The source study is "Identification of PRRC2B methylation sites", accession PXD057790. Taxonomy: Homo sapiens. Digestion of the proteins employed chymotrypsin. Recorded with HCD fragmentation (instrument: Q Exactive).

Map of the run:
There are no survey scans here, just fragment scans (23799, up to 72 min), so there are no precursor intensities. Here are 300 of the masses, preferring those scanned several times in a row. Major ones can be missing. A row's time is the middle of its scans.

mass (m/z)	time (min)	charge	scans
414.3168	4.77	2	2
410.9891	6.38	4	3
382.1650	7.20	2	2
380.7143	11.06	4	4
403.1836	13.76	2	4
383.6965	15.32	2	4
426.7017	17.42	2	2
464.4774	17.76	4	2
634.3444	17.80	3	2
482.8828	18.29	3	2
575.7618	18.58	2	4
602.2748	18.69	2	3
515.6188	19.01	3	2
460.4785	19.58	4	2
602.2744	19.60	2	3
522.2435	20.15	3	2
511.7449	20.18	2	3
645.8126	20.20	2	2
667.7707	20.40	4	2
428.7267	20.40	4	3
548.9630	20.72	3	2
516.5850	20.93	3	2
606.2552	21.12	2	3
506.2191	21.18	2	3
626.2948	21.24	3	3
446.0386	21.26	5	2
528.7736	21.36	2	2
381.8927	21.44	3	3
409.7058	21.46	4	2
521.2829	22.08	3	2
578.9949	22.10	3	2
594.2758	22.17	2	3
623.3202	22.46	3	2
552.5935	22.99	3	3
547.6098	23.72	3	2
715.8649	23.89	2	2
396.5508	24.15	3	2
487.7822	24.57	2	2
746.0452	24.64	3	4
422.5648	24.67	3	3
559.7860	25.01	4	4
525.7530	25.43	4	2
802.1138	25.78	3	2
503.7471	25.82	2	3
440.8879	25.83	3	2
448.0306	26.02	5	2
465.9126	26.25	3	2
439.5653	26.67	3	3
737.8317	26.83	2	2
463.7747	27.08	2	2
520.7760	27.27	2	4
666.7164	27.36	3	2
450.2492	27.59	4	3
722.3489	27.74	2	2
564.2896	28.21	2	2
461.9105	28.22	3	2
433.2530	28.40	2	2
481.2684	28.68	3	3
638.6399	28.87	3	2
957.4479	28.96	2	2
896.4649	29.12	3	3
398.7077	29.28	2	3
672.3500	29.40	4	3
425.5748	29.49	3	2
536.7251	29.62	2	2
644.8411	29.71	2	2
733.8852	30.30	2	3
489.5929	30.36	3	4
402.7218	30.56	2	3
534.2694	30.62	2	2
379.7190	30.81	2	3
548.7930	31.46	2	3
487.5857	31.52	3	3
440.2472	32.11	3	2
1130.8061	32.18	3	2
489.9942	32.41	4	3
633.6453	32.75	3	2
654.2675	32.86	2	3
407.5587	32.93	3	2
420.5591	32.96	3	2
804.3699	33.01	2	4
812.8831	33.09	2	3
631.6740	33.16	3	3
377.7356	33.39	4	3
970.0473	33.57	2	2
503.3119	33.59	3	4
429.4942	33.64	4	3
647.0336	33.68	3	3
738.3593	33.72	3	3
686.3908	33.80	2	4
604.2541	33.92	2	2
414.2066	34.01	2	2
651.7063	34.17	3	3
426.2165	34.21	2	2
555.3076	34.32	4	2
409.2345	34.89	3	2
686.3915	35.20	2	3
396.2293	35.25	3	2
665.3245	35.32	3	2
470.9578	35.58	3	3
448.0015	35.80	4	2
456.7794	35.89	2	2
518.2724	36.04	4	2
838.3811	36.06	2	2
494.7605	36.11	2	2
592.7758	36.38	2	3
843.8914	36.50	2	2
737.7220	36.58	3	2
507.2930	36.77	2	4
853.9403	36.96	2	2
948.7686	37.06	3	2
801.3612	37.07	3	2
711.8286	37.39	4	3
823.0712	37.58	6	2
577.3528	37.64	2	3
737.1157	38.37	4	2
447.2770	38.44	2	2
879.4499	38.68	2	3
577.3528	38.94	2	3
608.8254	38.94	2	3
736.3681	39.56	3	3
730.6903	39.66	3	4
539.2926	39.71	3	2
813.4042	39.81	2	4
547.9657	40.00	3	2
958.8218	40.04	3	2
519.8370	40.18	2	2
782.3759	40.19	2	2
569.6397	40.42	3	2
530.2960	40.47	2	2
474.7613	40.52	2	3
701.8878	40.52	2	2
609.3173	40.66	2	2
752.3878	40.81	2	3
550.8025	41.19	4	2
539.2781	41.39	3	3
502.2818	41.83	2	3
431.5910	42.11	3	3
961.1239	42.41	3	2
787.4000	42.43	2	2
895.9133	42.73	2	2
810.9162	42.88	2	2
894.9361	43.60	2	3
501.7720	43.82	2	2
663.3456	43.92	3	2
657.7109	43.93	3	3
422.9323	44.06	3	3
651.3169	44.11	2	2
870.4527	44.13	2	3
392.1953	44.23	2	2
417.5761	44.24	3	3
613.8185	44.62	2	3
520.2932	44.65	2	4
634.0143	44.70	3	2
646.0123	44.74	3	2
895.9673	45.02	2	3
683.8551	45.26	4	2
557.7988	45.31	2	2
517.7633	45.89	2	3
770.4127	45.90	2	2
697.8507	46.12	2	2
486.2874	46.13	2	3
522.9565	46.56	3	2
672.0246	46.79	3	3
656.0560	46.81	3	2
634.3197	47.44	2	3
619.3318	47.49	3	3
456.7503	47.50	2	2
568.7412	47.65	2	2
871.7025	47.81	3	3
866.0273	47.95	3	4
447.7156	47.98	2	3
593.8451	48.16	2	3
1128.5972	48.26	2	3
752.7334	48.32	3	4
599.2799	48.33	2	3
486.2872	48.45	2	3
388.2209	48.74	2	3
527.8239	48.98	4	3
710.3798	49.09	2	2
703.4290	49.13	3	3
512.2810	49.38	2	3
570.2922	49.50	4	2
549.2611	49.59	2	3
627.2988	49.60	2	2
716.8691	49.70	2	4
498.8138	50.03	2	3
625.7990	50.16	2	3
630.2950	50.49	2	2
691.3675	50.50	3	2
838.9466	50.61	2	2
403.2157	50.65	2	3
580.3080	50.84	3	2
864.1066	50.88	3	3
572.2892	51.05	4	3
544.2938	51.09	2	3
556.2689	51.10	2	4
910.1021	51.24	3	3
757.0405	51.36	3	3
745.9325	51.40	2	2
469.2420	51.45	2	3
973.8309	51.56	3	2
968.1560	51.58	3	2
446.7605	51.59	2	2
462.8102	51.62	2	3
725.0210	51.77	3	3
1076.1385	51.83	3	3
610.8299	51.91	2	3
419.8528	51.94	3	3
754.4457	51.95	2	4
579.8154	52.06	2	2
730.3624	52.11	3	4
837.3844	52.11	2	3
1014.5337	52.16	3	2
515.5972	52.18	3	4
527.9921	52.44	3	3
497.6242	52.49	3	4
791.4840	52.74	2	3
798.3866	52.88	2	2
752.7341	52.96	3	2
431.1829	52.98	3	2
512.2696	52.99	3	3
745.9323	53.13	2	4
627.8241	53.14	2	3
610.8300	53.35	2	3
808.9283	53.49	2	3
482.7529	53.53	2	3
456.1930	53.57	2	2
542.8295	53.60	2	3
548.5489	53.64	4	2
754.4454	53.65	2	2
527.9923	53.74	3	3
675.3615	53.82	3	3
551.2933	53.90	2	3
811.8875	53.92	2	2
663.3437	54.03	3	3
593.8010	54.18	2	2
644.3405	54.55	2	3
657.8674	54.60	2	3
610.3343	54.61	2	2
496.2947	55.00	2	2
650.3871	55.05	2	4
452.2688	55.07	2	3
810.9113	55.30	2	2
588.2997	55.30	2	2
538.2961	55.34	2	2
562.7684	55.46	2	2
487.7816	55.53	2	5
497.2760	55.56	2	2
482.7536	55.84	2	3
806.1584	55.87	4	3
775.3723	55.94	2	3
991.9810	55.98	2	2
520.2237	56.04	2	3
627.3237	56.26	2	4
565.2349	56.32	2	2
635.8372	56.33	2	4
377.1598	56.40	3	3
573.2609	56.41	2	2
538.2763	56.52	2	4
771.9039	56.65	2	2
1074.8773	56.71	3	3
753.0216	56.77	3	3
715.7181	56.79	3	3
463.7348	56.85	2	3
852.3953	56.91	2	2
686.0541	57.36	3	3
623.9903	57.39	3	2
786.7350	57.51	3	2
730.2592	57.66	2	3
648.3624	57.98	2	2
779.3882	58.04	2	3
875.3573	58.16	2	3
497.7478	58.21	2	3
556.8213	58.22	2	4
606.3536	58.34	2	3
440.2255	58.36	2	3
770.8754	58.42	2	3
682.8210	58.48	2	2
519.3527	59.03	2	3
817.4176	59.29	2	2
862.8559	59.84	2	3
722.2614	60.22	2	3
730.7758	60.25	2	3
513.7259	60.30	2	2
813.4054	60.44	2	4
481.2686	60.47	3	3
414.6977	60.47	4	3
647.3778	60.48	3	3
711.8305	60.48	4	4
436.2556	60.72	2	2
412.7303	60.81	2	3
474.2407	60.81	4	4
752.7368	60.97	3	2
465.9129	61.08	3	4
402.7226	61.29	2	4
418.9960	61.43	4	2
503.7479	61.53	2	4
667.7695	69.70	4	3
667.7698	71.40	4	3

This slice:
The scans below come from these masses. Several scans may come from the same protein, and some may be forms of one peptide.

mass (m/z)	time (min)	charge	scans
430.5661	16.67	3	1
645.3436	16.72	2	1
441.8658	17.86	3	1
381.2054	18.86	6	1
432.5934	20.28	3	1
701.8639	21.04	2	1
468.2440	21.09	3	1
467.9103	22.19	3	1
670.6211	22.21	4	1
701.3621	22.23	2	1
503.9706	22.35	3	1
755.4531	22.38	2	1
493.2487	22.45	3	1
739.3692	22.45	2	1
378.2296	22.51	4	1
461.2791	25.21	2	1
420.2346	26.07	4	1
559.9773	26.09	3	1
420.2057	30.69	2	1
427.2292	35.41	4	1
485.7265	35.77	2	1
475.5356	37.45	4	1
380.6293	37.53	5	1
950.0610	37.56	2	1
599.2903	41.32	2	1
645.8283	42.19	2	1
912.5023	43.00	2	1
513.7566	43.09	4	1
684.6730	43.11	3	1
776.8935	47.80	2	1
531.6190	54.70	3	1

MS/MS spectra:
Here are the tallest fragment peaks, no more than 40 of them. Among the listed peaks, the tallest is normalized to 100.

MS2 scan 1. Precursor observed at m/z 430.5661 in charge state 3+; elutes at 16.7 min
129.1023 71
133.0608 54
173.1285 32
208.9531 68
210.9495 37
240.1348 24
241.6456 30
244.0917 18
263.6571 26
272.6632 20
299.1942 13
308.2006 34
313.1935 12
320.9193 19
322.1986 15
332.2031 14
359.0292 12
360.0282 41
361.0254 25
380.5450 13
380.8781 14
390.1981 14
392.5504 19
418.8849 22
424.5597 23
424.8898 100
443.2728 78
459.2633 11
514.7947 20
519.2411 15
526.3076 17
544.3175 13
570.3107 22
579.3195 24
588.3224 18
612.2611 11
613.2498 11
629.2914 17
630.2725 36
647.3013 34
Fragment assignments: 133.06 (y1 +N); 390.20 (y3 +KE); 519.24 (y4 +E); 647.30 (y5 +Q); 443.27 (b4); 544.32 (b5 +T); 272.66 (b5²⁺); 322.20 (b6²⁺ +V); 514.79 (b9²⁺ +QEK); 579.32 (b10²⁺ +E); 244.09 (y2-H2O); 629.29 (y5-H2O); 630.27 (y5-NH3); 526.31 (b5-H2O); 263.66 (b5-H2O²⁺); 313.19 (b6-H2O²⁺); 570.31 (b10-H2O²⁺); 424.56 (p-H2O³⁺); 424.89 (p-NH3³⁺)
Candidate peptides:
1. RGTKTVQEKEN (99%)

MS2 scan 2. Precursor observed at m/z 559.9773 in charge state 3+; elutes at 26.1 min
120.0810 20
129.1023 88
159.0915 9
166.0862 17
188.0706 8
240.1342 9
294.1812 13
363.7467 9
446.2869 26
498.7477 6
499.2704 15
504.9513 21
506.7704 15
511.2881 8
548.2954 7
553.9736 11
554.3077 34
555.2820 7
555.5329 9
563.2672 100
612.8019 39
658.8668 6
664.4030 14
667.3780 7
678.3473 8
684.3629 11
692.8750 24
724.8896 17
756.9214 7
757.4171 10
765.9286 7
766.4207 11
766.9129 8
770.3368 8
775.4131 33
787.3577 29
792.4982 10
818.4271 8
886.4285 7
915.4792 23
Fragment assignments: 166.09 (y1 +F); 294.18 (y2 +K); 664.40 (y5 +KIE); 792.50 (y6 +K); 446.29 (y7²⁺ +V); 667.38 (y11²⁺); 724.89 (y12²⁺ +D); 775.41 (y13²⁺ +T); 787.36 (b7); 886.43 (b8 +V); 692.88 (b12²⁺); 756.92 (b13²⁺ +K); 658.87 (y11-NH3²⁺); 770.34 (b7-NH3); 684.36 (b12-NH3²⁺); 553.97 (p-H2O³⁺); 120.08 (immonium F); 757.42 (b13²⁺ M+1)
Candidate peptides:
1. KTDQAQDVKKIEKF (99%)

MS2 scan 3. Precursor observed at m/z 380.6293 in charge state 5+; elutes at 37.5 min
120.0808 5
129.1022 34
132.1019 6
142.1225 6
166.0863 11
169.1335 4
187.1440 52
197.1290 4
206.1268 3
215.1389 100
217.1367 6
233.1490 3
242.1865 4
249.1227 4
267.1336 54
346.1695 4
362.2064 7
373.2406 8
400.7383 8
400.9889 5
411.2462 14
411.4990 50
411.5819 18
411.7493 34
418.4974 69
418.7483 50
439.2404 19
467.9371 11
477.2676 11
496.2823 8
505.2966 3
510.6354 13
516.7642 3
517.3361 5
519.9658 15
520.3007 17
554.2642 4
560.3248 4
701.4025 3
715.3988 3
Fragment assignments: 132.10 (y1 +L); 242.19 (b2 +IK); 373.24 (b10³⁺); 411.58 (b11³⁺ +D); 496.28 (y5-NH3)
Candidate peptides:
1. IKGIVKDIIHDPGRGAPL (60%)

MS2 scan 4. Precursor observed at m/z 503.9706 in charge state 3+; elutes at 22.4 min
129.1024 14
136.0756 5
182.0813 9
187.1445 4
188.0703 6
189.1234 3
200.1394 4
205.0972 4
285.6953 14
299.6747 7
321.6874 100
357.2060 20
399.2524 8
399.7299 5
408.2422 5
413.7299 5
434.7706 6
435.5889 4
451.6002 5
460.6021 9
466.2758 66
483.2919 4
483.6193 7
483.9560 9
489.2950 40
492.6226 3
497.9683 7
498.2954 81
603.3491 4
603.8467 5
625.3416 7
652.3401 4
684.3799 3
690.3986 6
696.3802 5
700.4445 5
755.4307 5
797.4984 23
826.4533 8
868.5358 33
Fragment assignments: 189.12 (y2 +GL); 700.44 (y7); 797.50 (y8 +P); 399.25 (y8²⁺); 868.54 (y9 +A); 434.77 (y9²⁺); 321.69 (b5²⁺); 357.21 (b6²⁺ +A); 625.34 (b5-NH3); 696.38 (b6-NH3); 603.35 (b11-NH3²⁺); 187.14 (a2); 497.97 (p-H2O³⁺); 498.30 (p-NH3³⁺); 603.85 (b11-NH3²⁺ M+1)
Candidate peptides:
1. TIRRDAPAGRKVGL (90%)

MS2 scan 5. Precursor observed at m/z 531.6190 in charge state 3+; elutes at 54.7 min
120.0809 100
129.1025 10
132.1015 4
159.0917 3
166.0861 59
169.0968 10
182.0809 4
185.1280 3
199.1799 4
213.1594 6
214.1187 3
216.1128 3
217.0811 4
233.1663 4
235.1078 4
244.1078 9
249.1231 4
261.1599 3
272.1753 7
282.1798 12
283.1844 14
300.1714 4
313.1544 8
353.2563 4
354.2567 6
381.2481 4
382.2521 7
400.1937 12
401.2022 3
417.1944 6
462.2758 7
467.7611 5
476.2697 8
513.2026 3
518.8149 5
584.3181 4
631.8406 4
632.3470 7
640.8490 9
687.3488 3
Fragment assignments: 166.09 (y1 +F); 313.15 (y2 +F); 400.19 (b3 +QRD); 249.12 (b4²⁺ +P); 476.27 (b8²⁺); 640.85 (b11²⁺ +ITD); 467.76 (b8-NH3²⁺); 631.84 (b11-H2O²⁺); 213.16 (internal VL); 214.12 (internal NV); 217.08 (internal TD); 120.08 (immonium F)
Candidate peptides:
1. QRDPKNVLITDFF (90%)

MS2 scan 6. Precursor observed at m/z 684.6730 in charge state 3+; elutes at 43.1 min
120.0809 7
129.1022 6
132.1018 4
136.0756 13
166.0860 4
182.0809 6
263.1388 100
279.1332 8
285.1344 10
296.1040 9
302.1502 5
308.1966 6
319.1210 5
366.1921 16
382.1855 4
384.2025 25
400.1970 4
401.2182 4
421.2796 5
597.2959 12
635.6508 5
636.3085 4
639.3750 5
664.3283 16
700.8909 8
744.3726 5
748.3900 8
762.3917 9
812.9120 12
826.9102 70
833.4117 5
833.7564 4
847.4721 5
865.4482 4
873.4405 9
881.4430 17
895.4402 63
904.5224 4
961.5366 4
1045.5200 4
Fragment assignments: 166.09 (y1 +F); 263.14 (y2 +P); 400.20 (y3 +H); 664.33 (b11²⁺); 762.39 (b13²⁺ +PV); 826.91 (b14²⁺ +E); 895.44 (b15²⁺ +H); 382.19 (y3-H2O); 319.12 (a2); 302.15 (internal VAM); 120.08 (immonium F)
Candidate peptides:
1. C(cam)WPRVRGVAMNPVEHPF (90%)

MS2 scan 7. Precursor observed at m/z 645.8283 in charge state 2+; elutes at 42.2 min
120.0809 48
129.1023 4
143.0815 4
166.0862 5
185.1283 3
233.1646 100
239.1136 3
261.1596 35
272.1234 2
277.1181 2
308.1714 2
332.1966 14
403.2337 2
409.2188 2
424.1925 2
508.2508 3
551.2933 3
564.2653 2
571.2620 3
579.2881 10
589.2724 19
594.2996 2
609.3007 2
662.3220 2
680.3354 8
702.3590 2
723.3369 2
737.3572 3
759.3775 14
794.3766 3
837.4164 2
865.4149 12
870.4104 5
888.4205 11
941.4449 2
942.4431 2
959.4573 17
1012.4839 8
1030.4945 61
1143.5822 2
Fragment assignments: 166.09 (y1 +F); 589.27 (y5); 702.36 (y6 +I); 759.38 (y7 +G); 888.42 (y8 +E); 959.46 (y9 +A); 1030.49 (y10 +A); 1143.58 (y11 +I); 261.16 (b2 +FI); 332.20 (b3 +A); 403.23 (b4 +A); 277.12 (y2-NH3); 571.26 (y5-H2O); 870.41 (y8-H2O); 941.44 (y9-H2O); 1012.48 (y10-H2O); 233.16 (a2); 143.08 (internal AA); 185.13 (internal IA); 239.11 (internal HT); 272.12 (internal AAE); 308.17 (internal GIH); 409.22 (internal GIHT); 424.19 (internal HTGQ); 120.08 (immonium F); 942.44 (y9-H2O M+1)
Candidate peptides:
1. FIAAEGIHTGQF (99%)

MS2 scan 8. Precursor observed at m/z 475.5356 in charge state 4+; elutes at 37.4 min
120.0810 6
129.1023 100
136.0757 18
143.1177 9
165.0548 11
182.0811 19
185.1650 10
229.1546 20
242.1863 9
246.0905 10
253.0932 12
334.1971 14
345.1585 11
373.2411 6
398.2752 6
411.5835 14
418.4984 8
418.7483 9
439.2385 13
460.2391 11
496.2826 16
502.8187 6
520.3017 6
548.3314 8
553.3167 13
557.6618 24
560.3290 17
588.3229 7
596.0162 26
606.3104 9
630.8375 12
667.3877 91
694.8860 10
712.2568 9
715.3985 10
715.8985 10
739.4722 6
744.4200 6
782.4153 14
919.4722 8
Fragment assignments: 229.15 (y2 +PL); 667.39 (y7); 334.20 (y7²⁺); 782.42 (y8 +D); 919.47 (y9 +H); 460.24 (y9²⁺); 630.84 (y12²⁺ +DII); 694.89 (y13²⁺ +K); 744.42 (y14²⁺ +V); 553.32 (y16³⁺ +GI); 596.02 (y17³⁺ +K); 242.19 (b2 +IK); 373.24 (b10³⁺); 411.58 (b11³⁺ +D); 557.66 (b16³⁺); 496.28 (y5-NH3); 253.09 (internal HD); 398.28 (internal KGIV); 439.24 (internal PGRGA)
Candidate peptides:
1. IKGIVKDIIHDPGRGAPL (99%)

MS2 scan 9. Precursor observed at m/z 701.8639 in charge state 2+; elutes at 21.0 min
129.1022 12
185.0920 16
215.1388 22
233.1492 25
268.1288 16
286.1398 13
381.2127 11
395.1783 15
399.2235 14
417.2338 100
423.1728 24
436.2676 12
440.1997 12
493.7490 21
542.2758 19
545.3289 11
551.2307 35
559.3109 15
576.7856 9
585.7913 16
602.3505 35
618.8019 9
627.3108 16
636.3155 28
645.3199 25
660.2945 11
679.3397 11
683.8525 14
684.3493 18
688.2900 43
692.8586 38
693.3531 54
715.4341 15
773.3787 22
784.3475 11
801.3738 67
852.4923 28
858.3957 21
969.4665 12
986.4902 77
Fragment assignments: 233.15 (y2 +TI); 417.23 (y4 +PS); 545.33 (y5 +K); 602.35 (y6 +G); 715.43 (y7 +I); 852.49 (y8 +H); 559.31 (y10²⁺ +HQ); 423.17 (b5); 551.23 (b6 +Q); 688.29 (b7 +H); 801.37 (b8 +I); 858.40 (b9 +G); 986.49 (b10 +K); 493.75 (b10²⁺); 542.28 (b11²⁺ +P); 585.79 (b12²⁺ +S); 636.32 (b13²⁺ +T); 215.14 (y2-H2O); 399.22 (y4-H2O); 784.35 (b8-NH3); 969.47 (b10-NH3); 576.79 (b12-H2O²⁺); 627.31 (b13-H2O²⁺); 395.18 (a5); 660.29 (a7); 773.38 (a8); 692.86 (p-H2O²⁺); 693.35 (p-NH3²⁺); 185.09 (internal PS); 268.13 (internal PST-H2O); 286.14 (internal PST); 436.27 (internal HIGK)
Candidate peptides:
1. GGGNHQHIGKPSTI (99%)

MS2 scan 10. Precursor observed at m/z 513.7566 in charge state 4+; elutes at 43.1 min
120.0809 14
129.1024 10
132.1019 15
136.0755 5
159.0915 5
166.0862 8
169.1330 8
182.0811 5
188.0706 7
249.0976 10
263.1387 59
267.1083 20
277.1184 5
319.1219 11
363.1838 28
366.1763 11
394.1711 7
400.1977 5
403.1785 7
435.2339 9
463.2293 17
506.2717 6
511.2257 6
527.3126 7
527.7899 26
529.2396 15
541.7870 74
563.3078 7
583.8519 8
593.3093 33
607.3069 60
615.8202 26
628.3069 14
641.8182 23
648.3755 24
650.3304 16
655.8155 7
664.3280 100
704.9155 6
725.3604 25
The same neutral mass as scan 6, in a different charge state and at about the same time. Shared peaks include that scan's b11²⁺, y1, y2 and y3.
Fragment assignments: 166.09 (y1 +F); 263.14 (y2 +P); 400.20 (y3 +H); 529.24 (y4 +E); 628.31 (y5 +V); 725.36 (y6 +P); 363.18 (y6²⁺); 506.27 (b8²⁺); 541.79 (b9²⁺ +A); 607.31 (b10²⁺ +M); 664.33 (b11²⁺ +N); 511.23 (y4-H2O); 655.82 (b11-NH3²⁺); 319.12 (a2); 249.10 (internal EH-H2O); 267.11 (internal EH); 366.18 (internal VEH); 463.23 (internal PVEH); 120.08 (immonium F); 159.09 (immonium W)
Candidate peptides:
1. C(cam)WPRVRGVAMNPVEHPF (99%)

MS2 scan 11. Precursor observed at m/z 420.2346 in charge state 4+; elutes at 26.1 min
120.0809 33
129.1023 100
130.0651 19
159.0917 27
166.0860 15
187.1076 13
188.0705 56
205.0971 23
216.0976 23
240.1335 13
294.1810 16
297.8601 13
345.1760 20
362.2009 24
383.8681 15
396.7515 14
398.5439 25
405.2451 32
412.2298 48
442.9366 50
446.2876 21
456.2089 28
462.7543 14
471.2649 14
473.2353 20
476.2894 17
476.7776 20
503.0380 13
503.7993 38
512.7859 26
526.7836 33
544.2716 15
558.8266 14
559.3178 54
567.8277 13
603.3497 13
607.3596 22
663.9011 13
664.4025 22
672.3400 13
The same neutral mass as scan 2, in a different charge state and at about the same time. Recurring here: scan 2's y1, y2, y5 and y7²⁺.
Fragment assignments: 166.09 (y1 +F); 294.18 (y2 +K); 664.40 (y5 +KIE); 396.75 (y6²⁺ +K); 446.29 (y7²⁺ +V); 297.86 (y7³⁺); 503.80 (y8²⁺ +D); 567.83 (y9²⁺ +Q); 603.35 (y10²⁺ +A); 345.18 (b3 +KTD); 473.24 (b4 +Q); 544.27 (b5 +A); 558.83 (y9-H2O²⁺); 559.32 (y9-NH3²⁺); 456.21 (b4-NH3); 120.08 (immonium F)
Candidate peptides:
1. KTDQAQDVKKIEKF (99%)

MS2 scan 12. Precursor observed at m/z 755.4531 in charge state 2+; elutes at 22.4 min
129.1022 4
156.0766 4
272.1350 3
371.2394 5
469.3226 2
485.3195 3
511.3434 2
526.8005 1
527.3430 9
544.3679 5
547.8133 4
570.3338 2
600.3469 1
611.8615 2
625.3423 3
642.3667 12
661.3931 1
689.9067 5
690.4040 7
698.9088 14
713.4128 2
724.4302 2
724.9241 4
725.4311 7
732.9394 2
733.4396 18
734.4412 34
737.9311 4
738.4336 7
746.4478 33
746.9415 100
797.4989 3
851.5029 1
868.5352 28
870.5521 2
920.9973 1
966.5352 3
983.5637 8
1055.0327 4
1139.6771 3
Fragment assignments: 797.50 (y8); 868.54 (y9 +A); 983.56 (y10 +D); 1139.68 (y11 +R); 570.33 (y11²⁺); 371.24 (b3 +TIR); 527.34 (b4 +R); 642.37 (b5 +D); 713.41 (b6 +A); 547.81 (b10²⁺); 611.86 (b11²⁺ +K); 661.39 (b12²⁺ +V); 689.91 (b13²⁺ +G); 851.50 (y9-NH3); 966.54 (y10-NH3); 625.34 (b5-NH3); 746.45 (p-H2O²⁺); 746.94 (p-NH3²⁺); 272.14 (internal RD); 690.40 (b13²⁺ M+1)
Candidate peptides:
1. TIRRDAPAGRKVGL (99%)

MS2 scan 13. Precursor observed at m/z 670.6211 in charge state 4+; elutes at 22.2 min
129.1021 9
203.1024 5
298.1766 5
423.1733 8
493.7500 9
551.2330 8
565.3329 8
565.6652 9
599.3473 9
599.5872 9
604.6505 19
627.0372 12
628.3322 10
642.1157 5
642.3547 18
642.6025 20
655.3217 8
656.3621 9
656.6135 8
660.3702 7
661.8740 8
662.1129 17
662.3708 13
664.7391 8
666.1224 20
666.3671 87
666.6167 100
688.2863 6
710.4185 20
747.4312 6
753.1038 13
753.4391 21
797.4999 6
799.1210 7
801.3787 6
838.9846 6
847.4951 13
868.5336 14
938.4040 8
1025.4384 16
Relative to scan 9, the neutral mass is about 1276.74 Da heavier. Shared peaks include that scan's b5, b6, b7, b8 and b10²⁺.
Fragment assignments: 797.50 (y8); 868.53 (y9 +A); 847.50 (y16²⁺); 565.33 (y16³⁺); 627.04 (y18³⁺ +GK); 664.74 (y19³⁺ +I); 710.42 (y20³⁺ +H); 753.10 (y21³⁺ +Q); 642.12 (y24⁴⁺ +GNH); 423.17 (b5); 551.23 (b6 +Q); 688.29 (b7 +H); 801.38 (b8 +I); 493.75 (b10²⁺ +GK); 604.65 (b17³⁺); 628.33 (b18³⁺ +A); 838.98 (y16-NH3²⁺); 666.12 (p-H2O⁴⁺); 666.37 (p-NH3⁴⁺); 565.67 (y16³⁺ M+1); 666.62 (p-NH3⁴⁺ M+1); 753.44 (y21³⁺ M+1)
Candidate peptides:
1. GGGNHQHIGKPSTIRRDAPAGRKVGL (90%)

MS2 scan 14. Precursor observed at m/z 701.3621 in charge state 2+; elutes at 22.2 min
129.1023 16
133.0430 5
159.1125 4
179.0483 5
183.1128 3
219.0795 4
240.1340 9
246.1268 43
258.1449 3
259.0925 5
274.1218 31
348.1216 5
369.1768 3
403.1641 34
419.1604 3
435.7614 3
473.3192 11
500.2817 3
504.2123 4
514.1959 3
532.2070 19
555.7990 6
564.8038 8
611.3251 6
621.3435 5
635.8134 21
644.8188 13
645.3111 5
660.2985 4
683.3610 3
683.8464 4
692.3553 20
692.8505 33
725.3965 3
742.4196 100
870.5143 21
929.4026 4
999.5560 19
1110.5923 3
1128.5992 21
Fragment assignments: 473.32 (y4); 742.42 (y7 +PGD); 870.51 (y8 +K); 435.76 (y8²⁺); 999.56 (y9 +E); 500.28 (y9²⁺); 1128.60 (y10 +E); 564.80 (y10²⁺); 621.34 (y11²⁺ +L); 274.12 (b2 +C(cam)L); 403.16 (b3 +E); 532.21 (b4 +E); 660.30 (b5 +K); 929.40 (b8 +PGD); 635.81 (b11²⁺ +RGK); 725.40 (y7-NH3); 1110.59 (y10-H2O); 555.80 (y10-H2O²⁺); 514.20 (b4-H2O); 133.04 (a1); 246.13 (a2); 504.21 (a4); 692.36 (p-H2O²⁺); 692.85 (p-NH3²⁺); 240.13 (internal EK-H2O); 258.14 (internal EK); 259.09 (internal EE); 611.33 (internal PGDRGK)
Candidate peptides:
1. C(cam)LEEKPGDRGKL (99%)

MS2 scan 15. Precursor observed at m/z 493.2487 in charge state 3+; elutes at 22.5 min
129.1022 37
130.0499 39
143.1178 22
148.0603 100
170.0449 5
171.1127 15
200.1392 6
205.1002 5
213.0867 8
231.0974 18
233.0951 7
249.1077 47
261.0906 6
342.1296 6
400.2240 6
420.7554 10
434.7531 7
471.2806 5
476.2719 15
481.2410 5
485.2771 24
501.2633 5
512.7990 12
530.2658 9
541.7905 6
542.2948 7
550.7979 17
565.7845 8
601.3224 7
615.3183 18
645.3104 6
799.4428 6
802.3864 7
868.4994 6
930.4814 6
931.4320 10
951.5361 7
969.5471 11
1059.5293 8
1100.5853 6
Fragment assignments: 148.06 (y1 +E); 249.11 (y2 +T); 171.11 (b2 +VA); 868.50 (b8); 434.75 (b8²⁺); 969.55 (b9 +T); 485.28 (b9²⁺); 1100.59 (b10 +M); 550.80 (b10²⁺); 615.32 (b11²⁺ +E); 130.05 (y1-H2O); 231.10 (y2-H2O); 645.31 (y11-H2O²⁺); 951.54 (b9-H2O); 476.27 (b9-H2O²⁺); 541.79 (b10-H2O²⁺); 143.12 (a2); 200.14 (internal AK); 205.10 (internal TM-CO); 233.10 (internal TM); 261.09 (internal ME); 542.29 (b10-H2O²⁺ M+1)
Candidate peptides:
1. VAKEARNVTMETE (99%)

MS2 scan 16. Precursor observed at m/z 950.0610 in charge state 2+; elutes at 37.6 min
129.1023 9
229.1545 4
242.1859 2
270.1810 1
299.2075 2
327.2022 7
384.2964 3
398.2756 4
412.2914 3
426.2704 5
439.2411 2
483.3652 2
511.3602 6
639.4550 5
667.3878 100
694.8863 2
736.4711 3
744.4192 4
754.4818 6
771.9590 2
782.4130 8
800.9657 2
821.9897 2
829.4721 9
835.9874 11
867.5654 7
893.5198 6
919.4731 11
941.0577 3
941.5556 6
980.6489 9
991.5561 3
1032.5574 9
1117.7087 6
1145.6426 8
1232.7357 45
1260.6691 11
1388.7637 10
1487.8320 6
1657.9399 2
The same neutral mass as scan 8, at another charge and at about the same time. The peaks in common include that scan's b2, y2, y7, y8, y9, y13²⁺ and y14²⁺.
Fragment assignments: 229.15 (y2 +PL); 667.39 (y7); 782.41 (y8 +D); 919.47 (y9 +H); 1032.56 (y10 +I); 1145.64 (y11 +I); 1260.67 (y12 +D); 1388.76 (y13 +K); 694.89 (y13²⁺); 1487.83 (y14 +V); 744.42 (y14²⁺); 800.97 (y15²⁺ +I); 1657.94 (y16 +G); 829.47 (y16²⁺); 893.52 (y17²⁺ +K); 242.19 (b2 +IK); 299.21 (b3 +G); 412.29 (b4 +I); 511.36 (b5 +V); 639.46 (b6 +K); 754.48 (b7 +D); 867.57 (b8 +I); 980.65 (b9 +I); 1117.71 (b10 +H); 1232.74 (b11 +D); 771.96 (b14²⁺ +PGR); 835.99 (b16²⁺ +GA); 736.47 (b7-H2O); 384.30 (a4); 483.37 (a5); 941.06 (p-H2O²⁺); 941.56 (p-NH3²⁺); 270.18 (internal GIV); 398.28 (internal KGIV); 439.24 (internal PGRGA)
Candidate peptides:
1. IKGIVKDIIHDPGRGAPL (99%)

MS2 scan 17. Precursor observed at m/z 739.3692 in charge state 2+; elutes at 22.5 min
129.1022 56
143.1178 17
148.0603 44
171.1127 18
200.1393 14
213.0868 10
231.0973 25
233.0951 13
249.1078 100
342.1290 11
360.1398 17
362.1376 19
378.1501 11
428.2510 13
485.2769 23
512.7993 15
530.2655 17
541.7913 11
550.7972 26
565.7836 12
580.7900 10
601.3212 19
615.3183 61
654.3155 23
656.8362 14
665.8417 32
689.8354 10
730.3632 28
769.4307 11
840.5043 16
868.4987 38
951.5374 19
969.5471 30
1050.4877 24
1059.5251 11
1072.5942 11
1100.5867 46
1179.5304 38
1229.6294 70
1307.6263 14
Same neutral mass as scan 15, at another charge and at about the same time. Shared peaks include scan 15's b8, b9, b9²⁺, b10, b10²⁺, b11²⁺, y1 and y2.
Fragment assignments: 148.06 (y1 +E); 249.11 (y2 +T); 378.15 (y3 +E); 1050.49 (y9); 1179.53 (y10 +E); 1307.63 (y11 +K); 654.32 (y11²⁺); 689.84 (y12²⁺ +A); 171.11 (b2 +VA); 428.25 (b4 +KE); 769.43 (b7 +ARN); 868.50 (b8 +V); 969.55 (b9 +T); 485.28 (b9²⁺); 1100.59 (b10 +M); 550.80 (b10²⁺); 1229.63 (b11 +E); 615.32 (b11²⁺); 665.84 (b12²⁺ +T); 231.10 (y2-H2O); 360.14 (y3-H2O); 951.54 (b9-H2O); 541.79 (b10-H2O²⁺); 656.84 (b12-H2O²⁺); 143.12 (a2); 840.50 (a8); 1072.59 (a10); 730.36 (p-H2O²⁺); 200.14 (internal AK); 233.10 (internal TM); 362.14 (internal TME)
Candidate peptides:
1. VAKEARNVTMETE (99%)

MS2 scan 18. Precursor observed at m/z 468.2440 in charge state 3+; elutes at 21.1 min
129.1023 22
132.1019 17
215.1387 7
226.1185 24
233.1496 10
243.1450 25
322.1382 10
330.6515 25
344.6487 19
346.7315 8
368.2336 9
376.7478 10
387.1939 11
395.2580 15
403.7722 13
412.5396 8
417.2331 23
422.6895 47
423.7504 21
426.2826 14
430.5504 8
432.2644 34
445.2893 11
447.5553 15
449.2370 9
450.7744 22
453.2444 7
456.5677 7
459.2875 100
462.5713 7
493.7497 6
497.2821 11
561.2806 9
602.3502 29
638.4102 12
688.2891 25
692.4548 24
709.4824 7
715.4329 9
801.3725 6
Same neutral mass as scan 9, at another charge and at about the same time. The peaks in common include scan 9's b7, b8, b10²⁺, y2, y4, y6 and y7.
Fragment assignments: 132.10 (y1 +I); 233.15 (y2 +T); 417.23 (y4 +PS); 602.35 (y6 +GK); 715.43 (y7 +I); 449.24 (y13³⁺); 688.29 (b7); 344.65 (b7²⁺); 801.37 (b8 +I); 493.75 (b10²⁺ +GK); 215.14 (y2-H2O); 462.57 (p-NH3³⁺)
Candidate peptides:
1. GGGNHQHIGKPSTI (90%)

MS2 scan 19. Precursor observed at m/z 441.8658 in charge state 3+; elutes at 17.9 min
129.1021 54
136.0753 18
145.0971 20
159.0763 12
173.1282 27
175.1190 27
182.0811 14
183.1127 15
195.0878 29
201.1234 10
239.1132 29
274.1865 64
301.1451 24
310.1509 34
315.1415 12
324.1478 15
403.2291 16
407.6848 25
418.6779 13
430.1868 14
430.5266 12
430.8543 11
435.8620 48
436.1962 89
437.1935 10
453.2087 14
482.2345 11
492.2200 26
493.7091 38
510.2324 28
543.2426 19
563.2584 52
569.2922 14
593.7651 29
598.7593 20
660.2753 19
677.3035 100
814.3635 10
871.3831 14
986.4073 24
Fragment assignments: nothing assigned
Candidate peptides: unidentified

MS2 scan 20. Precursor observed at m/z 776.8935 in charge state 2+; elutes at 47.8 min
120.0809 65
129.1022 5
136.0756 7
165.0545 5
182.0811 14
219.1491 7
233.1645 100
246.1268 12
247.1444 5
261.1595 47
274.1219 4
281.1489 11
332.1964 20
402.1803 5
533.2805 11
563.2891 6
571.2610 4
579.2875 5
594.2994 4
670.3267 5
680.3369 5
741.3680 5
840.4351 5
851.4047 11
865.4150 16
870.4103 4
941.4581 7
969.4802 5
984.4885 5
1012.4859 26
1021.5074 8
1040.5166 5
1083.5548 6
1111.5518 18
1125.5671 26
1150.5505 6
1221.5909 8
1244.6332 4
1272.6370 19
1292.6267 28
Compared with scan 7, this peptide measures about 262.13 Da heavier. The peaks in common include that scan's b2 and b3. Shifted by that mass: that scan's y5 to 851.40 (y7 here), y7 to 1021.51 (y9 here), y8 to 1150.55 (y10 here), y9 to 1221.59 (y11 here), y10 to 1292.63 (y12 here).
Fragment assignments: 182.08 (y1 +Y); 281.15 (y2 +V); 851.40 (y7); 1021.51 (y9 +GI); 1150.55 (y10 +E); 1221.59 (y11 +A); 1292.63 (y12 +A); 261.16 (b2 +FI); 332.20 (b3 +A); 1125.57 (b11); 563.29 (b11²⁺); 1272.64 (b12 +F); 233.16 (a2); 1244.63 (a12); 219.15 (internal FV-CO); 247.14 (internal FV); 120.08 (immonium F); 136.08 (immonium Y)
Candidate peptides:
1. FIAAEGIHTGQFVY (99%)

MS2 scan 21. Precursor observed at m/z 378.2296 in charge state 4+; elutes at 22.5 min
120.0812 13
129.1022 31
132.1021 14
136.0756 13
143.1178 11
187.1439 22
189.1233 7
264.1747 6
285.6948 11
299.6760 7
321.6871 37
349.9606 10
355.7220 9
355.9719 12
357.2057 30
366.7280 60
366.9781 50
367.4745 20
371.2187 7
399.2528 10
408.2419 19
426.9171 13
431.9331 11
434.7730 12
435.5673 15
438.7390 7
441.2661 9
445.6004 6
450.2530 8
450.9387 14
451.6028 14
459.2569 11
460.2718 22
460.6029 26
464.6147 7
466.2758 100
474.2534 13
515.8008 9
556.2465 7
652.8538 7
The same neutral mass as scan 4, at another charge and at about the same time. Shared peaks include that scan's b5²⁺, b6²⁺, y2, y8²⁺ and y9²⁺.
Fragment assignments: 132.10 (y1 +L); 189.12 (y2 +G); 399.25 (y8²⁺); 434.77 (y9²⁺ +A); 264.17 (b4²⁺); 321.69 (b5²⁺ +D); 357.21 (b6²⁺ +A); 408.24 (b11³⁺); 441.27 (b12³⁺ +V); 460.27 (b13³⁺ +G); 187.14 (a2); 460.60 (b13³⁺ M+1)
Candidate peptides:
1. TIRRDAPAGRKVGL (90%)

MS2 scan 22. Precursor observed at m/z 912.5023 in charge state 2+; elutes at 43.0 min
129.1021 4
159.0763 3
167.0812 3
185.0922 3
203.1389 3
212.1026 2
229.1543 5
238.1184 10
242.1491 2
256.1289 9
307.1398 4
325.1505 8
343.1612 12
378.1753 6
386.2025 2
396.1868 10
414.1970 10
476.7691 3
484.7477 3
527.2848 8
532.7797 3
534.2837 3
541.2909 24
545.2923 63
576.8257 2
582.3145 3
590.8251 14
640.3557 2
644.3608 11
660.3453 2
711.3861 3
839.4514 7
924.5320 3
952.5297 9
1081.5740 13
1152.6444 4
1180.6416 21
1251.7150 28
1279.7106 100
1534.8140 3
Fragment assignments: nothing assigned
Candidate peptides: unknown

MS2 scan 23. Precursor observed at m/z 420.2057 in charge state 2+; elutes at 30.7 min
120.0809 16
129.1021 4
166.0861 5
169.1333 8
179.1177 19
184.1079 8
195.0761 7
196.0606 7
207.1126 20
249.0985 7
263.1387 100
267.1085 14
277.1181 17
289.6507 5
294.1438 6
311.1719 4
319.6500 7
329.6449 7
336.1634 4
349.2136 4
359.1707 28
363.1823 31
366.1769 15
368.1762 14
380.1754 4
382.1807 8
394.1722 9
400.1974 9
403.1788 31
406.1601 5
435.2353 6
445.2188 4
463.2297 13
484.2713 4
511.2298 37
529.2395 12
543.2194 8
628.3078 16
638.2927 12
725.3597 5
Against scan 6, this peptide measures about 1212.60 Da lighter. Shared peaks include scan 6's y1, y2 and y3.
Fragment assignments: 166.09 (y1 +F); 263.14 (y2 +P); 400.20 (y3 +H); 529.24 (y4 +E); 628.31 (y5 +V); 725.36 (y6 +P); 363.18 (y6²⁺); 311.17 (b3 +NPV); 511.23 (y4-H2O); 195.08 (b2-NH3); 294.14 (b3-NH3); 184.11 (a2); 249.10 (internal EH-H2O); 267.11 (internal EH); 366.18 (internal VEH); 463.23 (internal PVEH); 120.08 (immonium F)
Candidate peptides:
1. NPVEHPF (99%)

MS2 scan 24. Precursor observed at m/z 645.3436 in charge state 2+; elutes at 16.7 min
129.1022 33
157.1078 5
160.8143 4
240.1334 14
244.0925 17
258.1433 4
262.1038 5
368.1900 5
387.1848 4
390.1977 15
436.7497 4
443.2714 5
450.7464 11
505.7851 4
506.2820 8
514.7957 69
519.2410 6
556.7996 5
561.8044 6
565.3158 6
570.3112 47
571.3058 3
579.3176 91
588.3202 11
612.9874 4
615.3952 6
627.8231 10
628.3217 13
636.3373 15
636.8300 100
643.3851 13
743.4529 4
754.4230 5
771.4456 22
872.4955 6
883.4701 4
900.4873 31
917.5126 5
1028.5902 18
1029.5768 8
Same neutral mass as scan 1, in a different charge state and at about the same time. The peaks in common include scan 1's b4, b9²⁺, b10²⁺, y3 and y4.
Fragment assignments: 262.10 (y2 +EN); 390.20 (y3 +K); 519.24 (y4 +E); 443.27 (b4); 643.39 (b6 +TV); 771.45 (b7 +Q); 900.49 (b8 +E); 450.75 (b8²⁺); 1028.59 (b9 +K); 514.80 (b9²⁺); 579.32 (b10²⁺ +E); 244.09 (y2-H2O); 754.42 (b7-NH3); 883.47 (b8-NH3); 505.79 (b9-H2O²⁺); 506.28 (b9-NH3²⁺); 570.31 (b10-H2O²⁺); 615.40 (a6); 743.45 (a7); 872.50 (a8); 636.34 (p-H2O²⁺); 636.83 (p-NH3²⁺); 240.13 (internal EK-H2O); 258.14 (internal EK); 387.18 (internal EKE)
Candidate peptides:
1. RGTKTVQEKEN (99%)

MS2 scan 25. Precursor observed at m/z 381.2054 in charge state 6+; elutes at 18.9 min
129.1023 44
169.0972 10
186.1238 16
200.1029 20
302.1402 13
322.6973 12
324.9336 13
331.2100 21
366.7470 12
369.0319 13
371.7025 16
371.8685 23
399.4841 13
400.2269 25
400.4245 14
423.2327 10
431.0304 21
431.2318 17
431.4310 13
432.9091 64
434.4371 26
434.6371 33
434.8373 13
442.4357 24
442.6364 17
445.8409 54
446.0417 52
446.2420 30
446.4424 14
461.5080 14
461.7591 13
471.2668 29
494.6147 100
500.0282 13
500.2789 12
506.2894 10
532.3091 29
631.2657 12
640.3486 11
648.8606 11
Relative to scan 13, this peptide measures about 397.27 Da lighter. Shifted by that mass, divided by the ion's charge: that scan's y8 to 400.23 (y4 here), y9 to 471.27 (y5 here), y16²⁺ to 648.86 (y12²⁺ here), y16³⁺ to 432.91 (y12³⁺ here), y18³⁺ to 494.61 (y14³⁺ here).
Fragment assignments: 400.23 (y4); 471.27 (y5 +A); 371.70 (y7²⁺ +RD); 506.29 (y9²⁺ +IR); 648.86 (y12²⁺ +PST); 432.91 (y12³⁺); 494.61 (y14³⁺ +GK); 532.31 (y15³⁺ +I); 640.35 (y12-NH3²⁺)
Candidate peptides:
1. GGGNHQHIGKPSTIRRDAPAGR (90%)

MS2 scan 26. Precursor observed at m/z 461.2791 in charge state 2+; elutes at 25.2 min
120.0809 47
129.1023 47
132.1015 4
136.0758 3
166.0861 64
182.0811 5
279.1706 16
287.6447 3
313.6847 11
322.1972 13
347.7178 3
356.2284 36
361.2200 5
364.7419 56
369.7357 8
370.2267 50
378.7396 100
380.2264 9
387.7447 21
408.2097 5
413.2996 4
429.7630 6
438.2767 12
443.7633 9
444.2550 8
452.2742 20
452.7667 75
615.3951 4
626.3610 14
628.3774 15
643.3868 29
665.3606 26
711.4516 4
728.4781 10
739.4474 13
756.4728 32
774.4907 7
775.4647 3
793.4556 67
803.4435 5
Fragment assignments: 166.09 (y1 +F); 279.17 (y2 +L); 408.21 (y3 +E); 665.36 (y5 +RT); 793.46 (y6 +K); 413.30 (b3 +KKR); 643.39 (b5 +TE); 322.20 (b5²⁺); 756.47 (b6 +L); 378.74 (b6²⁺); 626.36 (b5-NH3); 313.68 (b5-NH3²⁺); 739.45 (b6-NH3); 369.74 (b6-H2O²⁺); 370.23 (b6-NH3²⁺); 615.40 (a5); 728.48 (a6); 452.27 (p-H2O²⁺); 452.77 (p-NH3²⁺); 120.08 (immonium F)
Candidate peptides:
1. KKRTELF (99%)

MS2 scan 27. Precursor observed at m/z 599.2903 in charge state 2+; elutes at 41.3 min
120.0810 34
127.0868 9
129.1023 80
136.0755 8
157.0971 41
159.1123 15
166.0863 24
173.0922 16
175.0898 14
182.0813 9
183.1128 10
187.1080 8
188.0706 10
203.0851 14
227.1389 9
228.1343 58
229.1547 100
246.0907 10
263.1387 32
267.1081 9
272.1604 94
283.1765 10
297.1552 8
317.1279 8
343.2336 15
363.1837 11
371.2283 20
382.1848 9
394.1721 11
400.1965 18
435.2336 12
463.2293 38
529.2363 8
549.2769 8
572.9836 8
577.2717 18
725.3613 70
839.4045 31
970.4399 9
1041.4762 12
Compared with scan 23, the neutral mass is about 358.17 Da heavier. Recurring here: scan 23's y1, y2, y3, y4, y6 and y6²⁺.
Fragment assignments: 166.09 (y1 +F); 263.14 (y2 +P); 400.20 (y3 +H); 529.24 (y4 +E); 725.36 (y6 +PV); 363.18 (y6²⁺); 839.40 (y7 +N); 970.44 (y8 +M); 1041.48 (y9 +A); 157.10 (b2 +GV); 228.13 (b3 +A); 382.18 (y3-H2O); 129.10 (a2); 175.09 (internal AM-CO); 203.09 (internal AM); 246.09 (internal MN); 267.11 (internal EH); 317.13 (internal AMN); 463.23 (internal PVEH); 120.08 (immonium F)
Candidate peptides:
1. GVAMNPVEHPF (99%)

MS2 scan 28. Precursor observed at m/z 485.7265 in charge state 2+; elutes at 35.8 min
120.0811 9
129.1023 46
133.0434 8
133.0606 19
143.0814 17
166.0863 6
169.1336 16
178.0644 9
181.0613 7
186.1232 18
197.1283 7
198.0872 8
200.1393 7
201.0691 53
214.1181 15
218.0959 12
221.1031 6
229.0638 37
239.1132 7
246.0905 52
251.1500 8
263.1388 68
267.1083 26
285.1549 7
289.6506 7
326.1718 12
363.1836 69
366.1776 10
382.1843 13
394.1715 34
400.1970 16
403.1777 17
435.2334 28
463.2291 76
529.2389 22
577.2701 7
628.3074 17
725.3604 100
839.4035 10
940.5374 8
Relative to scan 23, this peptide measures about 131.04 Da heavier. Recurring here: that scan's y1, y2, y3, y4, y5, y6 and y6²⁺.
Fragment assignments: 166.09 (y1 +F); 263.14 (y2 +P); 400.20 (y3 +H); 529.24 (y4 +E); 628.31 (y5 +V); 725.36 (y6 +P); 363.18 (y6²⁺); 839.40 (y7 +N); 246.09 (b2 +MN); 382.18 (y3-H2O); 229.06 (b2-NH3); 218.10 (a2); 169.13 (internal PV-CO); 197.13 (internal PV); 239.11 (internal EH-CO); 267.11 (internal EH); 326.17 (internal PVE); 366.18 (internal VEH); 463.23 (internal PVEH); 120.08 (immonium F)
Candidate peptides:
1. MNPVEHPF (99%)

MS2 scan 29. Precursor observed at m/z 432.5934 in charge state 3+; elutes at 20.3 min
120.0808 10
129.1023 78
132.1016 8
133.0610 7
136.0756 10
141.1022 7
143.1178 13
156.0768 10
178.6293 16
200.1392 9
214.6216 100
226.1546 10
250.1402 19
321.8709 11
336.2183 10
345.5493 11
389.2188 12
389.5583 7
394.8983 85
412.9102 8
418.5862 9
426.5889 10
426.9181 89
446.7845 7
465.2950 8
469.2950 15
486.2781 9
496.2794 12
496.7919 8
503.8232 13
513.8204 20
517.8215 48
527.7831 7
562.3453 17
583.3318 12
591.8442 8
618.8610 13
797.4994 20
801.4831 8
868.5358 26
Relative to scan 21, this peptide measures about 214.13 Da lighter. Shared peaks include scan 21's y1. Shifted by that mass, divided by the ion's charge: that scan's b5²⁺ to 214.62 (b3²⁺ here), b6²⁺ to 250.14 (b4²⁺ here).
Fragment assignments: 132.10 (y1 +L); 797.50 (y8); 868.54 (y9 +A); 214.62 (b3²⁺ +RRD); 250.14 (b4²⁺ +A); 496.28 (b9-NH3²⁺); 426.59 (p-H2O³⁺); 426.92 (p-NH3³⁺)
Candidate peptides:
1. RRDAPAGRKVGL (75%)

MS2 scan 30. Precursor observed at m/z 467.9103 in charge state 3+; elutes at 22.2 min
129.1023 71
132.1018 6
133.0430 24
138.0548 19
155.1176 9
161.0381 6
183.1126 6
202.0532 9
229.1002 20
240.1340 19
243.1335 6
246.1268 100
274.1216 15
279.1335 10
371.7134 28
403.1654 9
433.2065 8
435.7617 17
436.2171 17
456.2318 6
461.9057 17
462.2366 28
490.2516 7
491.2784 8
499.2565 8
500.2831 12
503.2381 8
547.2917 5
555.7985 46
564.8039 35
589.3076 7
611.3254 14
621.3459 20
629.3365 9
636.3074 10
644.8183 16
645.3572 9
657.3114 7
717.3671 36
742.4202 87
Same neutral mass as scan 14, in a different charge state and at about the same time. Recurring here: scan 14's b2, b3, y7, y8²⁺, y9²⁺, y10²⁺ and y11²⁺.
Fragment assignments: 132.10 (y1 +L); 742.42 (y7); 371.71 (y7²⁺); 435.76 (y8²⁺ +K); 500.28 (y9²⁺ +E); 564.80 (y10²⁺ +E); 621.35 (y11²⁺ +L); 274.12 (b2 +C(cam)L); 403.17 (b3 +E); 491.28 (y9-H2O²⁺); 555.80 (y10-H2O²⁺); 133.04 (a1); 246.13 (a2); 461.91 (p-H2O³⁺); 462.24 (p-NH3³⁺); 243.13 (internal LE); 611.33 (internal PGDRGK)
Candidate peptides:
1. C(cam)LEEKPGDRGKL (99%)

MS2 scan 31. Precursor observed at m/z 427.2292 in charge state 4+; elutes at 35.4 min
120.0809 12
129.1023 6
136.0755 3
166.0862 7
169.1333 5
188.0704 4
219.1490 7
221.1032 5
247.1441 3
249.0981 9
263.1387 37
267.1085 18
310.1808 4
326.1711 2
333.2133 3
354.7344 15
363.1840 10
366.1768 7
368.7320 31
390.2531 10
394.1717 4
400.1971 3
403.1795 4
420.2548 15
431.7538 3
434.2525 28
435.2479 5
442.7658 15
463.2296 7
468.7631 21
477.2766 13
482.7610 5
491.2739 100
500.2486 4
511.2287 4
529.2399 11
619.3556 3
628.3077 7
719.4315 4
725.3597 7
Compared with scan 6, the neutral mass is about 346.11 Da lighter. The peaks in common include scan 6's y1, y2 and y3. Shifted by that mass, divided by the ion's charge: that scan's b11²⁺ to 491.27 (b9²⁺ here).
Fragment assignments: 166.09 (y1 +F); 263.14 (y2 +P); 400.20 (y3 +H); 529.24 (y4 +E); 628.31 (y5 +V); 725.36 (y6 +P); 363.18 (y6²⁺); 333.21 (b6²⁺); 368.73 (b7²⁺ +A); 434.25 (b8²⁺ +M); 491.27 (b9²⁺ +N); 511.23 (y4-H2O); 719.43 (b7-NH3); 482.76 (b9-NH3²⁺); 249.10 (internal EH-H2O); 267.11 (internal EH); 326.17 (internal PVE); 366.18 (internal VEH); 463.23 (internal PVEH); 120.08 (immonium F)
Candidate peptides:
1. PRVRGVAMNPVEHPF (99%)

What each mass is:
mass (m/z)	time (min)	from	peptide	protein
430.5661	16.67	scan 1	RGTKTVQEKEN	RPL8
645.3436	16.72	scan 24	RGTKTVQEKEN	RPL8
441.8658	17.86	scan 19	no label	-
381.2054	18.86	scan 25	GGGNHQHIGKPSTIRRDAPAGR	RPL8
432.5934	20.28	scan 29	RRDAPAGRKVGL (uncertain)	RPL8, if the peptide is right
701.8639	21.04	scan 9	GGGNHQHIGKPSTI	RPL8
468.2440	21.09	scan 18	GGGNHQHIGKPSTI	RPL8
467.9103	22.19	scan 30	C(cam)LEEKPGDRGKL	RPL8
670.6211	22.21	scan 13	GGGNHQHIGKPSTIRRDAPAGRKVGL	RPL8
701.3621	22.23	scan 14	C(cam)LEEKPGDRGKL	RPL8
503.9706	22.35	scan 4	TIRRDAPAGRKVGL	RPL8
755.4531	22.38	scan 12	TIRRDAPAGRKVGL	RPL8
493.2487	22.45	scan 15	VAKEARNVTMETE	SRP9
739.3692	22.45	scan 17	VAKEARNVTMETE	SRP9
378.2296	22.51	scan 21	TIRRDAPAGRKVGL	RPL8
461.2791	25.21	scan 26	KKRTELF	RPL8
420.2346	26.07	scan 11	KTDQAQDVKKIEKF	SRP9
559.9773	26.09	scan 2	KTDQAQDVKKIEKF	SRP9
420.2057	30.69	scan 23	NPVEHPF	RPL8
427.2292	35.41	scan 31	PRVRGVAMNPVEHPF	RPL8
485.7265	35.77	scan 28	MNPVEHPF	RPL8
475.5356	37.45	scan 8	IKGIVKDIIHDPGRGAPL	RPL8
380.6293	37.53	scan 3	IKGIVKDIIHDPGRGAPL (uncertain)	RPL8, if the peptide is right
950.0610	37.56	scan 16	IKGIVKDIIHDPGRGAPL	RPL8
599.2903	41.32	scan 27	GVAMNPVEHPF	RPL8
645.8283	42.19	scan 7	FIAAEGIHTGQF	RPL8
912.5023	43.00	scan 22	no label	-
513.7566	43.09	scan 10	C(cam)WPRVRGVAMNPVEHPF	RPL8
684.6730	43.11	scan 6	C(cam)WPRVRGVAMNPVEHPF	RPL8
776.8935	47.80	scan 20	FIAAEGIHTGQFVY	RPL8
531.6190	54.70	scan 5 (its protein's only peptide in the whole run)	QRDPKNVLITDFF	PIGK (rests on one peptide)

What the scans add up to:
- Scans 1, 4, 6, 7, 8, 9, 10, 12, 13, 14, 16, 18, 20, 21, 23, 24, 25, 26, 27, 28, 30 and 31: 15 peptides of Large ribosomal subunit protein uL2 (RPL8, P62917). These scans cover residues 41-58, 70-89, 115-126, 195-237 and 247-257 of its 257 residues. Scans 3 and 29 may belong here too.
- Scans 2, 11, 15 and 17: 2 peptides of Signal recognition particle 9 kDa protein (SRP9, P49458). These scans cover residues 52-65 and 74-86 of its 86 residues.